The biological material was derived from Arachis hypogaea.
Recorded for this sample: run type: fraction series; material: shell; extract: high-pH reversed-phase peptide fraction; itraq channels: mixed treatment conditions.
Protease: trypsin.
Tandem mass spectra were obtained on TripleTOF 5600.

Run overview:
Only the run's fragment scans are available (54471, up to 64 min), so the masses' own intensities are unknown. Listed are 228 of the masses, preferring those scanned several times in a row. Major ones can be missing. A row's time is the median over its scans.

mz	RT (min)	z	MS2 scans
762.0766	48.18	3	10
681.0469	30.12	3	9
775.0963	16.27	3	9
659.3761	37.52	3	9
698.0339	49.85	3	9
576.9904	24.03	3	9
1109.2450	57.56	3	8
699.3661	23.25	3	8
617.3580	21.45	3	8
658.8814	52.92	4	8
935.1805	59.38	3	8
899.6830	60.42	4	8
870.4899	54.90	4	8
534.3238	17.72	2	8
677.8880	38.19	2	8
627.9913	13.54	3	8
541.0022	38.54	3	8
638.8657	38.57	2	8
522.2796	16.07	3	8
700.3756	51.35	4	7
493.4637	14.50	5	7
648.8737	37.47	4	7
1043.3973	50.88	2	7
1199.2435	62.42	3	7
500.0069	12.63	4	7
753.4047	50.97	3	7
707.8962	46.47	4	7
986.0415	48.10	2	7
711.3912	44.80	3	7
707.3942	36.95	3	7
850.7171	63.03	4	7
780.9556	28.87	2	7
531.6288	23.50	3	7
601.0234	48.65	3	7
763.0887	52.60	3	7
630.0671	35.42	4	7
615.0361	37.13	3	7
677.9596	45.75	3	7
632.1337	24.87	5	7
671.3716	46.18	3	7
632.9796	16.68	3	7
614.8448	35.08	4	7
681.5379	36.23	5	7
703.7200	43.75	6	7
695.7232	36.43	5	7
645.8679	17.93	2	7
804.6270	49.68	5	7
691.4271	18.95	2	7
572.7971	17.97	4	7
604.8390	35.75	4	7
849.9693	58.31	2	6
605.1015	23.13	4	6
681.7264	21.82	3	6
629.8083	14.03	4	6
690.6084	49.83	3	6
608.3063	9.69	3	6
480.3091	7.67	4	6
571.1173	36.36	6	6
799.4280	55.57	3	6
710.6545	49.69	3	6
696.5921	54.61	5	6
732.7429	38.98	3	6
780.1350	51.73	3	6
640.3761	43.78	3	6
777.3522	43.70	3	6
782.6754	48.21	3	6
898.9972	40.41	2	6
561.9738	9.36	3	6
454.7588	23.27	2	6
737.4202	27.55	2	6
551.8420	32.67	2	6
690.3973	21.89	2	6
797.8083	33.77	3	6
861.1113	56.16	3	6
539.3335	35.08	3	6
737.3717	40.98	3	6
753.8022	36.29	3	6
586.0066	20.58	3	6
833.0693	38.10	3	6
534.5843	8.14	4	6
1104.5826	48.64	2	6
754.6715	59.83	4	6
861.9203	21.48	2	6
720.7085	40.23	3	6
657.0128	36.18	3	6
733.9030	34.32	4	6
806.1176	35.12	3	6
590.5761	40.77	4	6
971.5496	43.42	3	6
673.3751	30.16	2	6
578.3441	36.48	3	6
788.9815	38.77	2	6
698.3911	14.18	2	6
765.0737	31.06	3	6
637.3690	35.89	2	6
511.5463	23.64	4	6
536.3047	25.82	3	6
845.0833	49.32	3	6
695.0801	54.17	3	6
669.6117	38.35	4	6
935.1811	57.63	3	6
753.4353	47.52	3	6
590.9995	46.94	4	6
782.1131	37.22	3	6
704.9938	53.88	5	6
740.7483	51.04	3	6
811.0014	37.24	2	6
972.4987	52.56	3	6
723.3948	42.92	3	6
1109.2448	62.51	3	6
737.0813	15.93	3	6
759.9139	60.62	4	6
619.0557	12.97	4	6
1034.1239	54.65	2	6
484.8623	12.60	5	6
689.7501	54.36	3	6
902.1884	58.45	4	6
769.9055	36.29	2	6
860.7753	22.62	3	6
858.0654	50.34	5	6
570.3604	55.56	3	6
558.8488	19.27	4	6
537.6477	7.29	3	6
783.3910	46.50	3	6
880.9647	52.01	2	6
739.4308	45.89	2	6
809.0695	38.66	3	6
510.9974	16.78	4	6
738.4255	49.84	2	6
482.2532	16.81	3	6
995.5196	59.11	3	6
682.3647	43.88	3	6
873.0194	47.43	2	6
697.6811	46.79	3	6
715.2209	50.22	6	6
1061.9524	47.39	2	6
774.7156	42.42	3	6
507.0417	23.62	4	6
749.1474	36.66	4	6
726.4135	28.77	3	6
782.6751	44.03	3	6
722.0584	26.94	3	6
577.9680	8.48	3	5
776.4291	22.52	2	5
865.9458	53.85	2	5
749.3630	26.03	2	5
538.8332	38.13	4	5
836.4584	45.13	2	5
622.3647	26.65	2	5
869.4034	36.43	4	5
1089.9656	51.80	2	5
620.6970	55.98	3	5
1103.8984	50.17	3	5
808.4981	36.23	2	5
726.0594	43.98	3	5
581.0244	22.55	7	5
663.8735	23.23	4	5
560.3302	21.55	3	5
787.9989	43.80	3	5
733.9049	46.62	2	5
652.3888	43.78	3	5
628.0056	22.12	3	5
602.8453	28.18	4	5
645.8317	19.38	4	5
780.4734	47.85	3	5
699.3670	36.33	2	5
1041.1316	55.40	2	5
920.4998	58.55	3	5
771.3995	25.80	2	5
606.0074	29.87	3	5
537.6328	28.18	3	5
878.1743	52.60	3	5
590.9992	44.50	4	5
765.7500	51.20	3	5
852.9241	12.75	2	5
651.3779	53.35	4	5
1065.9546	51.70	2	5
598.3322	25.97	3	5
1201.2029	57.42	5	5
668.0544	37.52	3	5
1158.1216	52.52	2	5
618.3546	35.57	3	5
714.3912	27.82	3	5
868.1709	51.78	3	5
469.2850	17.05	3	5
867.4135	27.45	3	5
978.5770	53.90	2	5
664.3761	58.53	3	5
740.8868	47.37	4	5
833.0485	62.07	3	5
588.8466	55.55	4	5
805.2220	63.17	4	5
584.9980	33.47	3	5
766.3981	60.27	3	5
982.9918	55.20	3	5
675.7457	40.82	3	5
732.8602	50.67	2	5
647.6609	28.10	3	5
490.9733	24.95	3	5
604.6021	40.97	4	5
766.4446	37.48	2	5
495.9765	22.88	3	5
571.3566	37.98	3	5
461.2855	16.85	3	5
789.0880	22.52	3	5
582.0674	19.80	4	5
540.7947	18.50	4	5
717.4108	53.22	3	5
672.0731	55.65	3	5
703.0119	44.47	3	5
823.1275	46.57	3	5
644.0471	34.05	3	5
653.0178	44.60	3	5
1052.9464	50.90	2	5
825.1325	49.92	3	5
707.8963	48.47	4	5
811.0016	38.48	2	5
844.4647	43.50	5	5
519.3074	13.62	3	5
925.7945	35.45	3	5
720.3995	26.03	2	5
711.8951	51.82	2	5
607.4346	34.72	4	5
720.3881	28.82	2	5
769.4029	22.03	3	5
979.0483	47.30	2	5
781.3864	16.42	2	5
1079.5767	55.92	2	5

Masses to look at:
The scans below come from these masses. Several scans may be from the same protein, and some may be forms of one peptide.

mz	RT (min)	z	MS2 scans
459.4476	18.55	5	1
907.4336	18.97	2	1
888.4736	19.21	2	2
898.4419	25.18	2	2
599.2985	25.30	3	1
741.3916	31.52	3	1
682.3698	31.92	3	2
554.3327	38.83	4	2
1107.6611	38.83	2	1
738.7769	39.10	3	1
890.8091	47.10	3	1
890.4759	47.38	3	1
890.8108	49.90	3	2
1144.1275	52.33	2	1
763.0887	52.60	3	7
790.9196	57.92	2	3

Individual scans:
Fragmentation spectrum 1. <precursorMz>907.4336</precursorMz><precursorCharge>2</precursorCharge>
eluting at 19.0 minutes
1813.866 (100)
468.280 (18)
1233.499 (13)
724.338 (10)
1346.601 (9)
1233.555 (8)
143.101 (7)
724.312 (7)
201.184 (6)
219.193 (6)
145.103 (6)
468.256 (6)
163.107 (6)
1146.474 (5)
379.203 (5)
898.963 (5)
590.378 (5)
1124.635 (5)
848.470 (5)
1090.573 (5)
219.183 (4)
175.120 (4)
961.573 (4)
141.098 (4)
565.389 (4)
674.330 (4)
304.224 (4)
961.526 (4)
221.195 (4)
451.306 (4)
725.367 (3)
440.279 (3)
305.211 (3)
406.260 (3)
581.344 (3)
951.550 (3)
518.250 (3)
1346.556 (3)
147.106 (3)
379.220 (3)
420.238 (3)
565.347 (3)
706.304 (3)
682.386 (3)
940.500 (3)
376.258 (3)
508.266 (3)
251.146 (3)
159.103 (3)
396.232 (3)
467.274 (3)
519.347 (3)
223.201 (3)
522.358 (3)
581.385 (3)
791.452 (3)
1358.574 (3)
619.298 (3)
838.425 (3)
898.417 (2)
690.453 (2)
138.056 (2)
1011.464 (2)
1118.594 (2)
Putative peptide: [iTRAQ8plex]-YISGSYDSEEGFR [0.99]
Protein: Glucose-6-phosphate 1-dehydrogenase (Ahy_B02g057888, A0A445AD74)
What each peak is:
y1: 175.12
y3: 379.20
a1: 440.28
b1: 468.28
y5-H2O: 619.30
y6-H2O: 706.30
y6: 724.34
p-H2O²⁺: 898.42
y10: 1146.47
y11: 1233.50
y12: 1346.60
p: 1813.87

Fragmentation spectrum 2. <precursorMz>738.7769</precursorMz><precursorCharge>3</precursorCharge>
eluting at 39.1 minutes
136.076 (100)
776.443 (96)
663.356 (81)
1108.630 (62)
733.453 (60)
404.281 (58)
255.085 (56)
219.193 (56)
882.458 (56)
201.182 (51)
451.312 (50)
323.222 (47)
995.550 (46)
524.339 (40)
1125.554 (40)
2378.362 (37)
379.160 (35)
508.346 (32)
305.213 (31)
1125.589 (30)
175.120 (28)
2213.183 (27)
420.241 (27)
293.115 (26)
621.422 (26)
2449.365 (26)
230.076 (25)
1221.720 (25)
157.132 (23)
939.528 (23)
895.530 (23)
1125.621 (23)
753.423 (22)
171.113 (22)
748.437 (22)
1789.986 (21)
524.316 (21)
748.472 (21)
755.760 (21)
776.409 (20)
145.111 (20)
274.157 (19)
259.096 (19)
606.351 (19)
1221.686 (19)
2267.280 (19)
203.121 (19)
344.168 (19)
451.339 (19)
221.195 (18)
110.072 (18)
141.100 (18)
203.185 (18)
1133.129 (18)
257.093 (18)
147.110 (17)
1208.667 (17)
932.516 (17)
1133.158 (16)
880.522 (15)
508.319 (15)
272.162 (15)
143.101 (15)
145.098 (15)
Putative peptide: [iTRAQ8plex]-DVPHEILLIFPGQK[iTRAQ8plex] [0.99]
Protein: Glucose-6-phosphate 1-dehydrogenase (Ahy_B02g057888, A0A445AD74)
What each peak is:
Imm-H: 110.07
whole tag: 305.21
b1: 420.24
y4: 733.45
b4: 753.42
y5: 880.52
b5: 882.46
b6: 995.55
b7: 1108.63
b8: 1221.72

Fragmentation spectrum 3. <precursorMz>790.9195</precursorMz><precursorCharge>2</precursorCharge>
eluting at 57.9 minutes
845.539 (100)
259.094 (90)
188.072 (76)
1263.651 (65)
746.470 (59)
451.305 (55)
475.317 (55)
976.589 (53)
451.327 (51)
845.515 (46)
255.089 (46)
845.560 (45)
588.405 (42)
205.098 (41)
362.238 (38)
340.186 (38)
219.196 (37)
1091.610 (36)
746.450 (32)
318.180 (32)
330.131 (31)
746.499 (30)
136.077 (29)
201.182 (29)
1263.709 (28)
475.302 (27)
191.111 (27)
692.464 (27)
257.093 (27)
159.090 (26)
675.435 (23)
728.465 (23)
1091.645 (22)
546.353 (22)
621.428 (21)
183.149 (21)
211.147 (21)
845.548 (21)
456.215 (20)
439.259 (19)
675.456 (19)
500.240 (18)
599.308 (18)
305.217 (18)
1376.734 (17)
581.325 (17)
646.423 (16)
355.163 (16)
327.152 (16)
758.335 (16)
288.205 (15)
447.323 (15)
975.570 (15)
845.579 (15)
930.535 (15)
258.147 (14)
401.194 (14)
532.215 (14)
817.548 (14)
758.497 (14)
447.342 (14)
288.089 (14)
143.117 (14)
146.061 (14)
Putative peptide: [iTRAQ8plex]-GIISAVMDN[Deamidated]GLW [0.95]
Protein: Uncharacterized protein (Ahy_A05g022067, A0A445CZT1)
What each peak is:
Imm-W: 159.09
y1: 205.10
int. SAV: 258.15
y2: 318.18
b1: 362.24
a2: 447.32
b2: 475.32
b3: 588.41
b4: 675.44
b5-H2O: 728.47
b5: 746.47
a6: 817.55
b6: 845.54
b7: 976.59
b8: 1091.61
b10: 1263.65
b11: 1376.73

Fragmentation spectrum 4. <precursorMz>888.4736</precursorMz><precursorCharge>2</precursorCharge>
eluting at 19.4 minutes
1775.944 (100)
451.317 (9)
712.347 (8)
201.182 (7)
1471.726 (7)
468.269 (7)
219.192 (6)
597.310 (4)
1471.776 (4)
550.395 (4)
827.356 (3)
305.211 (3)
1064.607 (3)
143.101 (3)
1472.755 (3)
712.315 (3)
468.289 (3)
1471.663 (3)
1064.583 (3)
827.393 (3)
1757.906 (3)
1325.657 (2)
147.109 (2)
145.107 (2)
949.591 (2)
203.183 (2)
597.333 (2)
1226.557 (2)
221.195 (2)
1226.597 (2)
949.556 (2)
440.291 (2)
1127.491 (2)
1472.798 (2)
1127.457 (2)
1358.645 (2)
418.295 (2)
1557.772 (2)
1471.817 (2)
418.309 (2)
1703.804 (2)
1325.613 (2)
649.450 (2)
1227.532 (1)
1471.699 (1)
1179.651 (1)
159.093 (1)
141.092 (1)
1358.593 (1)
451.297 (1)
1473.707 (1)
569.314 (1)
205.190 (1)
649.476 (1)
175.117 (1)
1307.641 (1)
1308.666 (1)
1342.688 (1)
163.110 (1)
Putative peptide: [iTRAQ8plex]-YEN[Deamidated]DWNVVK[iTRAQ8plex] [0.99]
Protein: 2,3-bisphosphoglycerate-independent phosphoglycerate mutase (Ahy_A04g018609, A0A445DE35)
What each peak is:
Imm-W: 159.09
whole tag: 305.21
y1: 451.32
b1: 468.27
y2: 550.40
a2: 569.31
b2: 597.31
y3: 649.45
b3: 712.35
y5: 949.59
y6: 1064.61
b6: 1127.49
y7: 1179.65
b7: 1226.56
b8-H2O: 1307.64
y8: 1308.67
b8: 1325.61
p: 1775.94

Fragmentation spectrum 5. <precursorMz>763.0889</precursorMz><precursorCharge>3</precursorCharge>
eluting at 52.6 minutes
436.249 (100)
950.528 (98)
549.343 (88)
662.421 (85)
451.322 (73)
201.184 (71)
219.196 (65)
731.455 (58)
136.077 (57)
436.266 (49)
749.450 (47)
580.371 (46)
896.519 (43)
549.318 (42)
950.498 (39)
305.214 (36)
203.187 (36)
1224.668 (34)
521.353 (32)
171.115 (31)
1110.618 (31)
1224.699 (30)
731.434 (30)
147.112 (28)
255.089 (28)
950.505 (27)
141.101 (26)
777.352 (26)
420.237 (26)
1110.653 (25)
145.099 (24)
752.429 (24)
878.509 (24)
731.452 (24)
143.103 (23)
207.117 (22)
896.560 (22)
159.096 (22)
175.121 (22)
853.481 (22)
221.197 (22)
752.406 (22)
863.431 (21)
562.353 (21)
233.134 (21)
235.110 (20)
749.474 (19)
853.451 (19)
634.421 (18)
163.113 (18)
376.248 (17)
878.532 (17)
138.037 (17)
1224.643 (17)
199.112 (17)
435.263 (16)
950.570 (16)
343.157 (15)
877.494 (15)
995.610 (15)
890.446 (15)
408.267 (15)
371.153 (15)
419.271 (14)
Putative peptide: [iTRAQ8plex]-MLISFVDNLPTGDEK[iTRAQ8plex] [0.99]
Protein: Phosphotransferase (Ahy_B05g074721, A0A444YZK1)
What each peak is:
whole tag: 305.21
int. PTGD: 371.15
b1: 436.25
y1: 451.32
b2: 549.34
y2-H2O: 562.35
y2: 580.37
a3: 634.42
b3: 662.42
b4-H2O: 731.43
b4: 749.45
y4: 752.41
y5: 853.45
b5-H2O: 878.51
b5: 896.52
y6: 950.51
b7: 1110.62
b8: 1224.67

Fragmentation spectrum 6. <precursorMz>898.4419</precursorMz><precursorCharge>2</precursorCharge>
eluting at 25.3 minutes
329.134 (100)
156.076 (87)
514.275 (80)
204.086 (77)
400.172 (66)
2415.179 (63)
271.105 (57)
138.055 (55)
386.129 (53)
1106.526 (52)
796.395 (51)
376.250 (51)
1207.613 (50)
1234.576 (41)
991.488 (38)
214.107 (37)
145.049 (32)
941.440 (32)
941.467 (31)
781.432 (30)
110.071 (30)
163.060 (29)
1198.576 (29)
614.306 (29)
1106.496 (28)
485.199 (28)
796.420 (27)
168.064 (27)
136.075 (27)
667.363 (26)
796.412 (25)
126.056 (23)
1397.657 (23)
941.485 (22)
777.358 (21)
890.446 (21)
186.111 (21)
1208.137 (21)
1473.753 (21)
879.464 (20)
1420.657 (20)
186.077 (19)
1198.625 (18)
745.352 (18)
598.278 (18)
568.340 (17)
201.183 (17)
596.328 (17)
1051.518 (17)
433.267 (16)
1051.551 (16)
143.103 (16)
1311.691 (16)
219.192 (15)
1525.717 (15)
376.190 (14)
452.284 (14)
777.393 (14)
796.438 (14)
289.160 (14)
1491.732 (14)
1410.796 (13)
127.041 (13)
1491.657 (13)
Putative peptide: [iTRAQ8plex]-AGYAETPGFLVDDH [0.99]
Protein: Glucose-6-phosphate 1-dehydrogenase (Ahy_B02g057888, A0A445AD74)
What each peak is:
Imm-H: 110.07
Imm-Y: 136.08
y1: 156.08
y2: 271.11
b1: 376.25
y3: 386.13
b2: 433.27
y4: 485.20
a3: 568.34
b3: 596.33
y5: 598.28
b4: 667.36
y6: 745.35
b5: 796.41
b6-H2O: 879.46
b8: 1051.55
b9: 1198.63
b10: 1311.69
y13: 1420.66

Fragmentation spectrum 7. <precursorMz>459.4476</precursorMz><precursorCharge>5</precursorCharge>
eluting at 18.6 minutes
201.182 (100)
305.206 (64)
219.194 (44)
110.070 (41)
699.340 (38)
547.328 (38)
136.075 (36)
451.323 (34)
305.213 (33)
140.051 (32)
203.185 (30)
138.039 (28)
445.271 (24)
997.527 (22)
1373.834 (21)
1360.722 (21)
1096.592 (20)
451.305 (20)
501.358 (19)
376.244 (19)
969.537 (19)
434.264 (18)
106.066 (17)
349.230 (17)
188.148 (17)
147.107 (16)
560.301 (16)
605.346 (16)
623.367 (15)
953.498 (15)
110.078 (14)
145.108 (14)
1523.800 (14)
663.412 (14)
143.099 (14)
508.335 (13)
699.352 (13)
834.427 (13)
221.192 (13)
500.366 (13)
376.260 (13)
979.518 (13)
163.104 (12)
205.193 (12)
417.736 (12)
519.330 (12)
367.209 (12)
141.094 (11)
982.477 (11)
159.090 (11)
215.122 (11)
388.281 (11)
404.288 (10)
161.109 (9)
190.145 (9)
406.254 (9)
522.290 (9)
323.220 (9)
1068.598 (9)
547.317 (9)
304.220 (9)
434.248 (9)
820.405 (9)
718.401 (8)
Putative peptide: [iTRAQ8plex]-ENQNLFSIWSFDGK[iTRAQ8plex] [0.45]
Protein: non-specific serine/threonine protein kinase (Ahy_B10g106245, A0A444XA70), if the peptide is right
What each peak is:
Imm-W: 159.09
whole tag: 305.21
a1: 406.25
b1: 434.25
y1: 451.32
y2: 508.34
y3-H2O: 605.35
y3: 623.37
b10: 1523.80

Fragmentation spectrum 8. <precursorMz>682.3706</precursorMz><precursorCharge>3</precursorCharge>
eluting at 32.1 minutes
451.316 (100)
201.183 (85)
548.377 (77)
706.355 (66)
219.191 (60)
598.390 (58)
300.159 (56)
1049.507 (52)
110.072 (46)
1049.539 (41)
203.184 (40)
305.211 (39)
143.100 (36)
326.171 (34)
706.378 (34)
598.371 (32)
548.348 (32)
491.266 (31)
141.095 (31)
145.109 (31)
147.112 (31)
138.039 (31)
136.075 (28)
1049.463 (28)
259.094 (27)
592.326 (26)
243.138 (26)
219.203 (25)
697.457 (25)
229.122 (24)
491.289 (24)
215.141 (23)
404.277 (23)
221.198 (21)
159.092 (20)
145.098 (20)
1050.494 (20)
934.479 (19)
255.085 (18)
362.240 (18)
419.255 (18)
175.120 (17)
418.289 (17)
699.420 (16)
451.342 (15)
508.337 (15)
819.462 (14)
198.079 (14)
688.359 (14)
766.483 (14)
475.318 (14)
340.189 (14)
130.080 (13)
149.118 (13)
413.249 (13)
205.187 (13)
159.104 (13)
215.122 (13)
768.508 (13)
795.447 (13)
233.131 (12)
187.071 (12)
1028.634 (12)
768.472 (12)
Putative peptide: [iTRAQ8plex]-GETNLDDVEAVFK[iTRAQ8plex] [0.99]
Protein: non-specific serine/threonine protein kinase (Ahy_B07g088426, A0A444YEF1)
What each peak is:
int. VEA: 300.16
whole tag: 305.21
b1: 362.24
y1: 451.32
b3: 592.33
y2: 598.39
b4-H2O: 688.36
y3: 697.46
b4: 706.38
b5: 819.46
b6: 934.48
b7: 1049.51

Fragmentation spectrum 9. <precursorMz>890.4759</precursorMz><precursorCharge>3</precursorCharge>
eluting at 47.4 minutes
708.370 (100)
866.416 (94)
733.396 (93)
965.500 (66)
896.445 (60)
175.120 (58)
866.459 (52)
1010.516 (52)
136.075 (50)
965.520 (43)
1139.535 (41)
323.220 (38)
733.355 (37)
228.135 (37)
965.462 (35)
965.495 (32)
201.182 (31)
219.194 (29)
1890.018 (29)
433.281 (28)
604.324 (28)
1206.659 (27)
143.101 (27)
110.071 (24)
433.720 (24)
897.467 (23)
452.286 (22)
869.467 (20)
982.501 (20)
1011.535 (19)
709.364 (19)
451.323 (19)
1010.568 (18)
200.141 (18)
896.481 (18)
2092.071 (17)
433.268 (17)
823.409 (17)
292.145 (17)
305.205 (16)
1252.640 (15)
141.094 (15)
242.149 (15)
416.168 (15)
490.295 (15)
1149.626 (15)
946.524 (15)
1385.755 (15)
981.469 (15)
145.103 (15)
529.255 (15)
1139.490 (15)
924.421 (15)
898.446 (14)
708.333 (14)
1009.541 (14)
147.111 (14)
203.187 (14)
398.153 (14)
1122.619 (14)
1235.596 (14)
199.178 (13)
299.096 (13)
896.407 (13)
Putative peptide: [iTRAQ8plex]-FGNQDVIAGVILGTGTNAAYVER [0.90]
Protein: Phosphotransferase (Ahy_B05g074721, A0A444YZK1)
What each peak is:
Imm-Y: 136.08
y1: 175.12
int. AGV: 228.14
int. IAG: 242.15
b1: 452.29
y6: 708.37
b4-H2O: 733.40
b5: 866.42
b6: 965.50
b8: 1149.63
b9: 1206.66

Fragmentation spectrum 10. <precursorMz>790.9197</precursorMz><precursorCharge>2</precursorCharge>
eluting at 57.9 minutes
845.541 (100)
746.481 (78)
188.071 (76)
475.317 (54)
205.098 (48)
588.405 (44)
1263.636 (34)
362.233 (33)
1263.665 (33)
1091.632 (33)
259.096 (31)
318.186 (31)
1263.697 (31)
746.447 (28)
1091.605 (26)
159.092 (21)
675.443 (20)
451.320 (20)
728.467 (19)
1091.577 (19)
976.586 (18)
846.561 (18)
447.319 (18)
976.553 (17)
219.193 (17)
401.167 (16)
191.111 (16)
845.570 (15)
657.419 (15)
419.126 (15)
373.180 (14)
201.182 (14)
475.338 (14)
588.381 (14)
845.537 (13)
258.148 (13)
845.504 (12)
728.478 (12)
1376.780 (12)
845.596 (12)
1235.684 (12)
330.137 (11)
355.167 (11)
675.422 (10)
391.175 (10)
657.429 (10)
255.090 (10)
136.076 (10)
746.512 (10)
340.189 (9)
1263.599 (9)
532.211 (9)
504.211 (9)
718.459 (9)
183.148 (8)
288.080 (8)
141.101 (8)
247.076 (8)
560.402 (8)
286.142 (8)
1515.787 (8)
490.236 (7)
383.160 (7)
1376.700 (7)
The same precursor as scan 3 and at about the same time. The peaks in common include that scan's b4, b5, b6, b7, b8, b10, y1 and y2.
Putative peptide: [iTRAQ8plex]-GIISAVMDN[Deamidated]GLW [0.98]
Protein: Uncharacterized protein (Ahy_A05g022067, A0A445CZT1)
What each peak is:
Imm-W: 159.09
y1: 205.10
int. MD: 247.08
int. SAV: 258.15
int. N[Deamidated]GL: 286.14
y2: 318.19
b1: 362.23
int. DN[Deamidated]GL: 401.17
int. MDN[Deamidated]G: 419.13
a2: 447.32
b2: 475.32
y4: 490.24
a3: 560.40
b3: 588.41
b4-H2O: 657.42
b4: 675.44
b5-H2O: 728.47
b5: 746.48
b6: 845.54
b7: 976.59
b8: 1091.61
b10: 1263.67

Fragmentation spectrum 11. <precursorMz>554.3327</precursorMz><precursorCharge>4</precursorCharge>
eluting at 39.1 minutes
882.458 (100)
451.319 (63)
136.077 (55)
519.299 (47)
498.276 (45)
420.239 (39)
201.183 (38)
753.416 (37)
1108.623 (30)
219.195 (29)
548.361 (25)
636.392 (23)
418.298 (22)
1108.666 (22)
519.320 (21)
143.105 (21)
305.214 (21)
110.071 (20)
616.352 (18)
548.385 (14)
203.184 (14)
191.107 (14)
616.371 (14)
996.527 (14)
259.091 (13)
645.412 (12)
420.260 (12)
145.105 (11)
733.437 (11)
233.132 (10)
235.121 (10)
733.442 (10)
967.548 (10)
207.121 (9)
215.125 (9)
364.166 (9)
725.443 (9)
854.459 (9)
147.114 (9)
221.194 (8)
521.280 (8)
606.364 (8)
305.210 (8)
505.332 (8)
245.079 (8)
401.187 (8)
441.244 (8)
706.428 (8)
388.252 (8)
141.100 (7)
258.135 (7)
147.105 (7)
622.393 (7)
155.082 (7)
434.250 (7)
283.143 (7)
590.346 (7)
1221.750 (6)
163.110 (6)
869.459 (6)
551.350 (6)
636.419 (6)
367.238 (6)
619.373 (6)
The same neutral mass as scan 2, in a different charge state and at about the same time. The peaks in common include scan 2's b1, b4, b5, b7 and y4.
Putative peptide: [iTRAQ8plex]-DVPHEILLIFPGQK[iTRAQ8plex] [0.99]
Protein: Glucose-6-phosphate 1-dehydrogenase (Ahy_B02g057888, A0A445AD74)
What each peak is:
Imm-H: 110.07
int. PG: 155.08
whole tag: 305.21
b1: 420.24
y1: 451.32
b6²⁺: 498.28
b2: 519.30
b3: 616.35
y3-NH3: 619.37
y3: 636.39
y4: 733.44
b4: 753.42
a5: 854.46
b5: 882.46
b7: 1108.62

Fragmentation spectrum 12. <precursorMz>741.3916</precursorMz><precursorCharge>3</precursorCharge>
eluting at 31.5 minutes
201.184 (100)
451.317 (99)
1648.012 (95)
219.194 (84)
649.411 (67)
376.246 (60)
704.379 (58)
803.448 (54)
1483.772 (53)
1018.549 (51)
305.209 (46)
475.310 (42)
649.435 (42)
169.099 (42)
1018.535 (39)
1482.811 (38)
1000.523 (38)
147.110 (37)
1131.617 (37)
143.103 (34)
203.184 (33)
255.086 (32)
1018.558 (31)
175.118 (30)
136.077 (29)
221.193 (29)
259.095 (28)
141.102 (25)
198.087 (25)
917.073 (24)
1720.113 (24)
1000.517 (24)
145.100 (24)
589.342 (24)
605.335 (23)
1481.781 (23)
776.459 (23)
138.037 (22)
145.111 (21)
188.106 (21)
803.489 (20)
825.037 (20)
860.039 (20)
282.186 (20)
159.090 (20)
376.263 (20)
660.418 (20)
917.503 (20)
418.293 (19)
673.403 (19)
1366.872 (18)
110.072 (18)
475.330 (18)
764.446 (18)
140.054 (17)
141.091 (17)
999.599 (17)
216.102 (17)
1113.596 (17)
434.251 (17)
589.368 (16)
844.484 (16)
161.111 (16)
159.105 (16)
Putative peptide: [iTRAQ8plex]-EHRGSHYPIMRLHER [0.15]; else [iTRAQ8plex]-LGSGPSDNVDLPNSNK[iTRAQ8plex] [0.15]
Another sequence also explains some of the peaks.
What each peak is, assuming the first:
Imm-H: 110.07
Imm-Y: 136.08
y1: 175.12
b1: 434.25

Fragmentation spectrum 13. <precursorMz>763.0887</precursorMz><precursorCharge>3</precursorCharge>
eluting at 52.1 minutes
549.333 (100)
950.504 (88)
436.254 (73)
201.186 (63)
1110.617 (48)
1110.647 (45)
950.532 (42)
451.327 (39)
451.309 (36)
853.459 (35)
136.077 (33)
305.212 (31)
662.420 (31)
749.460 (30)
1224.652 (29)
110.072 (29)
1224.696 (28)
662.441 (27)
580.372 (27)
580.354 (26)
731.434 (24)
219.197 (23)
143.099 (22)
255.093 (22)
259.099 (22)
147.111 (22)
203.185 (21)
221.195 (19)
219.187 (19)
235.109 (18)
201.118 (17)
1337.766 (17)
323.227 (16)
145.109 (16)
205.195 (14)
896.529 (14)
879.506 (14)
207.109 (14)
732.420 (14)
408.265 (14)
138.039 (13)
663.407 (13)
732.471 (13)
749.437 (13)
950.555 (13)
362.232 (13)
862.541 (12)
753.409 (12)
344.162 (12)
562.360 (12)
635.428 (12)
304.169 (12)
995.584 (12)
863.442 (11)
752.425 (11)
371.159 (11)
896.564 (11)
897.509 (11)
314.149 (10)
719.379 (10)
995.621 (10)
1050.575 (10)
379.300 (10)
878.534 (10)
The same precursor as scan 5. Recurring here: that scan's b3, b4, b5, b7, b8, y1, y5 and y6.
Putative peptide: [iTRAQ8plex]-MLISFVDNLPTGDEK[iTRAQ8plex] [0.99]
Protein: Phosphotransferase (Ahy_B05g074721, A0A444YZK1)
What each peak is:
whole tag: 305.21
int. PTGD: 371.16
a1: 408.27
b1: 436.25
y1: 451.33
b2: 549.33
y2-H2O: 562.36
y2: 580.35
b3: 662.42
b4-H2O: 731.43
b4: 749.46
y5: 853.46
b5: 896.53
y6: 950.50
b6: 995.58
b7: 1110.62
b8: 1224.65
b9: 1337.77

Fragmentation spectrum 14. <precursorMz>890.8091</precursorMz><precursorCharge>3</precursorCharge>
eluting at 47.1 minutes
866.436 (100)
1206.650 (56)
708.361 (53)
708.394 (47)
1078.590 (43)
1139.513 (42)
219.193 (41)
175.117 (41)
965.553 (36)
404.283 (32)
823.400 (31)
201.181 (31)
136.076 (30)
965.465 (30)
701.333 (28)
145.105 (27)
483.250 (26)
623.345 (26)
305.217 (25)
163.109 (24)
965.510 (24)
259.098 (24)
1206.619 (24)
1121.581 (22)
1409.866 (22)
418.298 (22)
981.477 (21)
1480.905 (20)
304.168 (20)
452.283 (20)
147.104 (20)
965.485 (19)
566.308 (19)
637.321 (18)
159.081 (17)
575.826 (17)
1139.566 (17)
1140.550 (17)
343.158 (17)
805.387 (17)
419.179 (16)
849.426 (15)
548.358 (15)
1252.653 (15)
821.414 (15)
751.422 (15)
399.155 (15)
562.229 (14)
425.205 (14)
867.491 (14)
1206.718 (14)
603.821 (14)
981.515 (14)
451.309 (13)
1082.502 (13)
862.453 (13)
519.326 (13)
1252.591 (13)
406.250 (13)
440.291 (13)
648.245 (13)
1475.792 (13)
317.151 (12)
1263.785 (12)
Compared with scan 9, this peptide measures about 1.00 Da heavier. Shared peaks include scan 9's b1, b6, b9, y1 and y6.
Putative peptide: [iTRAQ8plex]-FGNQDVIAGVILGTGTN[Deamidated]AAYVER [0.98]
Protein: Phosphotransferase (Ahy_B05g074721, A0A444YZK1)
What each peak is:
Imm-Y: 136.08
y1: 175.12
b1: 452.28
b3: 623.35
y5: 637.32
y6: 708.36
y7-H2O: 805.39
y7: 823.40
b5: 866.44
b6: 965.51
y9: 981.48
b7: 1078.59
y10: 1082.50
y11: 1139.51
b9: 1206.65

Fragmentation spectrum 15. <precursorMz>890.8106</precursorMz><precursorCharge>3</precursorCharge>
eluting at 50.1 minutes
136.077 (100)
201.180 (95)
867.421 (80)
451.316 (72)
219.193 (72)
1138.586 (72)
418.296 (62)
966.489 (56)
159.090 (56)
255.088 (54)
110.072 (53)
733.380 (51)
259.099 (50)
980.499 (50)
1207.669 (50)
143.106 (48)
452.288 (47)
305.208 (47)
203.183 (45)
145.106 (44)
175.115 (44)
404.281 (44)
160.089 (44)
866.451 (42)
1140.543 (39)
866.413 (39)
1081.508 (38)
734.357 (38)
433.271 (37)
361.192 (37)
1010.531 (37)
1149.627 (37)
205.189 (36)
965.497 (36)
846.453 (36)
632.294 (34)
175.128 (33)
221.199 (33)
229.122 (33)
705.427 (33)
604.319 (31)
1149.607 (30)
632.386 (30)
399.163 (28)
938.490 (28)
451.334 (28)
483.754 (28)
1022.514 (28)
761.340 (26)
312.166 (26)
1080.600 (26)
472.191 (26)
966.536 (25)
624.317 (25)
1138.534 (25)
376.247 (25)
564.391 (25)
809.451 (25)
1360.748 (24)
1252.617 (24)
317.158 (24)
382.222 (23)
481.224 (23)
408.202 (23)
Putative peptide: [iTRAQ8plex]-FGN[Deamidated]QDVIAGVILGTGTNAAYVER [0.35]; else [iTRAQ8plex]-FGNQ[Deamidated]DVIAGVILGTGTNAAYVER [0.10]
Localization is not certain.
Protein: Phosphotransferase (Ahy_B05g074721, A0A444YZK1), if the peptide is right
What each peak is, assuming the first:
Imm-Y: 136.08
b1: 452.29
b5: 867.42
a6: 938.49
b6: 966.49
y9: 980.50
y10: 1081.51
y11: 1138.53

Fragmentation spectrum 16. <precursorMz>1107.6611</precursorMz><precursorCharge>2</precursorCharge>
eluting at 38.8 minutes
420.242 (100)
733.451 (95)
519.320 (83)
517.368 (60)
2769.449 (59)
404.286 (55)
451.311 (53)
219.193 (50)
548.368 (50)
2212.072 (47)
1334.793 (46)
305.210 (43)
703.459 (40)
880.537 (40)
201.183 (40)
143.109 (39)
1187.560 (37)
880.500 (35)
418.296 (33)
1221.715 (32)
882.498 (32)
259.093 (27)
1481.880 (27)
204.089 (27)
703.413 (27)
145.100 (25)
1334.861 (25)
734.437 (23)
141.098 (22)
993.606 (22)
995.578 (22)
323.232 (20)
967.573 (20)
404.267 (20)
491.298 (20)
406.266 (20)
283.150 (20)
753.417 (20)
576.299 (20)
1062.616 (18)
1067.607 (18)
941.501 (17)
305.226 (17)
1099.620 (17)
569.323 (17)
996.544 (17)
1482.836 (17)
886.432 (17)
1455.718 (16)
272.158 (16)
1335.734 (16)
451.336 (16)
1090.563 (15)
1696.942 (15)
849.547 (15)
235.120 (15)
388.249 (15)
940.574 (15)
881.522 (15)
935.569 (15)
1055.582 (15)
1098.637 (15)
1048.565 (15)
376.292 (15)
Same neutral mass as scan 2, in a different charge state and at about the same time. Recurring here: that scan's b1, b4, b8 and y4.
Putative peptide: [iTRAQ8plex]-DVPHEILLIFPGQK[iTRAQ8plex] [0.90]
Protein: Glucose-6-phosphate 1-dehydrogenase (Ahy_B02g057888, A0A445AD74)
What each peak is:
whole tag: 305.21
b1: 420.24
y1: 451.31
int. PHEILL: 703.41
y4: 733.45
b4: 753.42
b13²⁺: 882.50
y6: 993.61
p-H2O²⁺: 1098.64
b8: 1221.72
b9: 1334.79
b10: 1481.88

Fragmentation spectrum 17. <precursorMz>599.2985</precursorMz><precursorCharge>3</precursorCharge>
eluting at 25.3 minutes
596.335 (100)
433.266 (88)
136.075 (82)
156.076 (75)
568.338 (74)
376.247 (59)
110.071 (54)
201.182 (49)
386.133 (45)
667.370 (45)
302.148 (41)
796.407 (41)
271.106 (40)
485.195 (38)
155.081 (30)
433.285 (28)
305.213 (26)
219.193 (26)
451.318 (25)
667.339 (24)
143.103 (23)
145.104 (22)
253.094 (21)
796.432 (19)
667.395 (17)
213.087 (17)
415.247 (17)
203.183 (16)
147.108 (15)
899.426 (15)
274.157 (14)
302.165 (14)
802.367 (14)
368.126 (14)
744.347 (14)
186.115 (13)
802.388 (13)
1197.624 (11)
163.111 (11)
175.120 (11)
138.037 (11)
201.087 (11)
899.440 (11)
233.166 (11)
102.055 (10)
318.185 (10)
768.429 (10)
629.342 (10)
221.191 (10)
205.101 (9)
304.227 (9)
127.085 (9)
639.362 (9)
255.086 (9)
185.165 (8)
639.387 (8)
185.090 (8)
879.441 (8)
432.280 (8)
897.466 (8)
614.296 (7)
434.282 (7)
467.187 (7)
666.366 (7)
Same neutral mass as scan 6, at another charge and at about the same time. Shared peaks include scan 6's b2, b3, b4, b5, y1, y2, y3 and y4.
Putative peptide: [iTRAQ8plex]-AGYAETPGFLVDDH [0.99]
Protein: Glucose-6-phosphate 1-dehydrogenase (Ahy_B02g057888, A0A445AD74)
What each peak is:
Imm-E: 102.06
Imm-H: 110.07
int. PG-CO: 127.09
Imm-Y: 136.08
int. PG: 155.08
y1: 156.08
int. AE: 201.09
y2-H2O: 253.09
y2: 271.11
int. PGF: 302.15
whole tag: 305.21
y3-H2O: 368.13
b1: 376.25
y3: 386.13
b2: 433.27
y4-H2O: 467.19
y4: 485.20
a3: 568.34
b3: 596.34
b4: 667.37
b5: 796.41
y7: 802.37
b6-H2O: 879.44
b6: 897.47
y8: 899.43

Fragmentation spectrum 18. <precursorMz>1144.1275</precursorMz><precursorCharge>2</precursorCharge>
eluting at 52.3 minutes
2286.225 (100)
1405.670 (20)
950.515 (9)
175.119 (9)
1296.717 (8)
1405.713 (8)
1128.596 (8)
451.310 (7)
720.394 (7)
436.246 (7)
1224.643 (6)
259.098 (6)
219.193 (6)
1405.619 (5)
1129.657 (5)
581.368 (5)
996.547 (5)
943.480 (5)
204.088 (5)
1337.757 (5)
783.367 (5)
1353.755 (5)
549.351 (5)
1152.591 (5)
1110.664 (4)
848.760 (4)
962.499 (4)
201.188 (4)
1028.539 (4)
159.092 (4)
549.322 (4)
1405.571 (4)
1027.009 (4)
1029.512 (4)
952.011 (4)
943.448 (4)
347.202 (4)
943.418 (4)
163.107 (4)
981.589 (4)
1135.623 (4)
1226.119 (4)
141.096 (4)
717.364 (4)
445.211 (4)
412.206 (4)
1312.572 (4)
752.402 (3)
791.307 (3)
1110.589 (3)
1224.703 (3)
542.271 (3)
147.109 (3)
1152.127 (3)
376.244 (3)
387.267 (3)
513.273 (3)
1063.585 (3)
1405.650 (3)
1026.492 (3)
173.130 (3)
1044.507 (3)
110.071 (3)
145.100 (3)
The same neutral mass as scan 13, at another charge and at about the same time. Shared peaks include scan 13's b1, b2, b8, b9 and y6.
Putative peptide: [iTRAQ8plex]-MLISFVDNLPTGDEK[iTRAQ8plex] [0.90]
Protein: Phosphotransferase (Ahy_B05g074721, A0A444YZK1)
What each peak is:
b1: 436.25
y1: 451.31
b2: 549.32
y4: 752.40
y6: 950.52
y7: 1063.59
b7: 1110.59
p-NH3²⁺: 1135.62
b8: 1224.64
b9: 1337.76

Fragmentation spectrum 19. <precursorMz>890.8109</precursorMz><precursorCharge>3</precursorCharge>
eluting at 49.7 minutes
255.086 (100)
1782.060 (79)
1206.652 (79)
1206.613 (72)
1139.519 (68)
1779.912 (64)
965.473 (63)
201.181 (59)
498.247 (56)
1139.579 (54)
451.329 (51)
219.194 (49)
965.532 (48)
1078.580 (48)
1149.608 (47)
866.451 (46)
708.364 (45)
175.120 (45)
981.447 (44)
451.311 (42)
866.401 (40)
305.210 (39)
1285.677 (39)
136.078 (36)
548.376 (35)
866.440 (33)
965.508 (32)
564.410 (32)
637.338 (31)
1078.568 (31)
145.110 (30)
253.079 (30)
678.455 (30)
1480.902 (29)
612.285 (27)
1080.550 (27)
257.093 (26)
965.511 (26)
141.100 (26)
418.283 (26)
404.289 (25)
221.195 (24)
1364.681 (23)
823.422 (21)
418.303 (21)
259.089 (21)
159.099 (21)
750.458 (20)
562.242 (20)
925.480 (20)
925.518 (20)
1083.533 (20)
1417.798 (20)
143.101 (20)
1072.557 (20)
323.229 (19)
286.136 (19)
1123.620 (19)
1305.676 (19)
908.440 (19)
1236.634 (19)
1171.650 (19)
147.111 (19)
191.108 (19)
Same precursor as scan 14, but 3 min later. Shared peaks include that scan's b5, b6, b7, b9, y1, y6 and y11.
Putative peptide: [iTRAQ8plex]-FGNQDVIAGVILGTGTN[Deamidated]AAYVER [0.85]
Protein: Phosphotransferase (Ahy_B05g074721, A0A444YZK1)
What each peak is:
Imm-Y: 136.08
y1: 175.12
y5: 637.34
y6: 708.36
b5: 866.44
b6: 965.51
y9: 981.45
y21-H2O²⁺: 1072.56
b7: 1078.58
y11: 1139.52
b8: 1149.61
b9: 1206.65

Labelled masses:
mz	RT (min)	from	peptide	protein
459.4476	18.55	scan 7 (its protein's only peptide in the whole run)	[iTRAQ8plex]-ENQNLFSIWSFDGK[iTRAQ8plex] (only a guess)	non-specific serine/threonine protein kinase (A0A444XA70), if the peptide is right (rests on one peptide)
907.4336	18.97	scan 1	[iTRAQ8plex]-YISGSYDSEEGFR	Glucose-6-phosphate 1-dehydrogenase (A0A445AD74)
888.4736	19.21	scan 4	[iTRAQ8plex]-YEN[Deamidated]DWNVVK[iTRAQ8plex]	2,3-bisphosphoglycerate-independent phosphoglycerate mutase (A0A445DE35)
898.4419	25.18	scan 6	[iTRAQ8plex]-AGYAETPGFLVDDH	Glucose-6-phosphate 1-dehydrogenase (A0A445AD74)
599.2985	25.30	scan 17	[iTRAQ8plex]-AGYAETPGFLVDDH	Glucose-6-phosphate 1-dehydrogenase (A0A445AD74)
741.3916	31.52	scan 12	[iTRAQ8plex]-EHRGSHYPIMRLHER (only a guess)	-
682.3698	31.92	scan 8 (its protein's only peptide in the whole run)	[iTRAQ8plex]-GETNLDDVEAVFK[iTRAQ8plex]	non-specific serine/threonine protein kinase (A0A444YEF1) (rests on one peptide)
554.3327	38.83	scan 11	[iTRAQ8plex]-DVPHEILLIFPGQK[iTRAQ8plex]	Glucose-6-phosphate 1-dehydrogenase (A0A445AD74)
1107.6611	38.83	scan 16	[iTRAQ8plex]-DVPHEILLIFPGQK[iTRAQ8plex]	Glucose-6-phosphate 1-dehydrogenase (A0A445AD74)
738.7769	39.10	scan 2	[iTRAQ8plex]-DVPHEILLIFPGQK[iTRAQ8plex]	Glucose-6-phosphate 1-dehydrogenase (A0A445AD74)
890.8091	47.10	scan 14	[iTRAQ8plex]-FGNQDVIAGVILGTGTN[Deamidated]AAYVER	Phosphotransferase (A0A444YZK1)
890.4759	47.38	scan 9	[iTRAQ8plex]-FGNQDVIAGVILGTGTNAAYVER	Phosphotransferase (A0A444YZK1)
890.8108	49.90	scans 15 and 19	[iTRAQ8plex]-FGNQDVIAGVILGTGTN[Deamidated]AAYVER	Phosphotransferase (A0A444YZK1)
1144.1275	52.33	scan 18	[iTRAQ8plex]-MLISFVDNLPTGDEK[iTRAQ8plex]	Phosphotransferase (A0A444YZK1)
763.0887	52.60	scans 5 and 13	[iTRAQ8plex]-MLISFVDNLPTGDEK[iTRAQ8plex]	Phosphotransferase (A0A444YZK1)
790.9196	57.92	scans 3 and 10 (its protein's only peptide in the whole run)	[iTRAQ8plex]-GIISAVMDN[Deamidated]GLW	Uncharacterized protein (A0A445CZT1) (rests on one peptide)

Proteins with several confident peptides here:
- Scans 1, 2, 6, 11, 16 and 17: 3 peptides of Glucose-6-phosphate 1-dehydrogenase (Ahy_B02g057888, A0A445AD74). These scans cover residues 96-108, 369-382 and 496-509 of its 509 residues.
- Scans 5, 9, 13, 14, 18 and 19: 2 peptides of Phosphotransferase (Ahy_B05g074721, A0A444YZK1). These scans cover residues 78-92 and 238-260 of its 496 residues. Scan 15 may belong here too.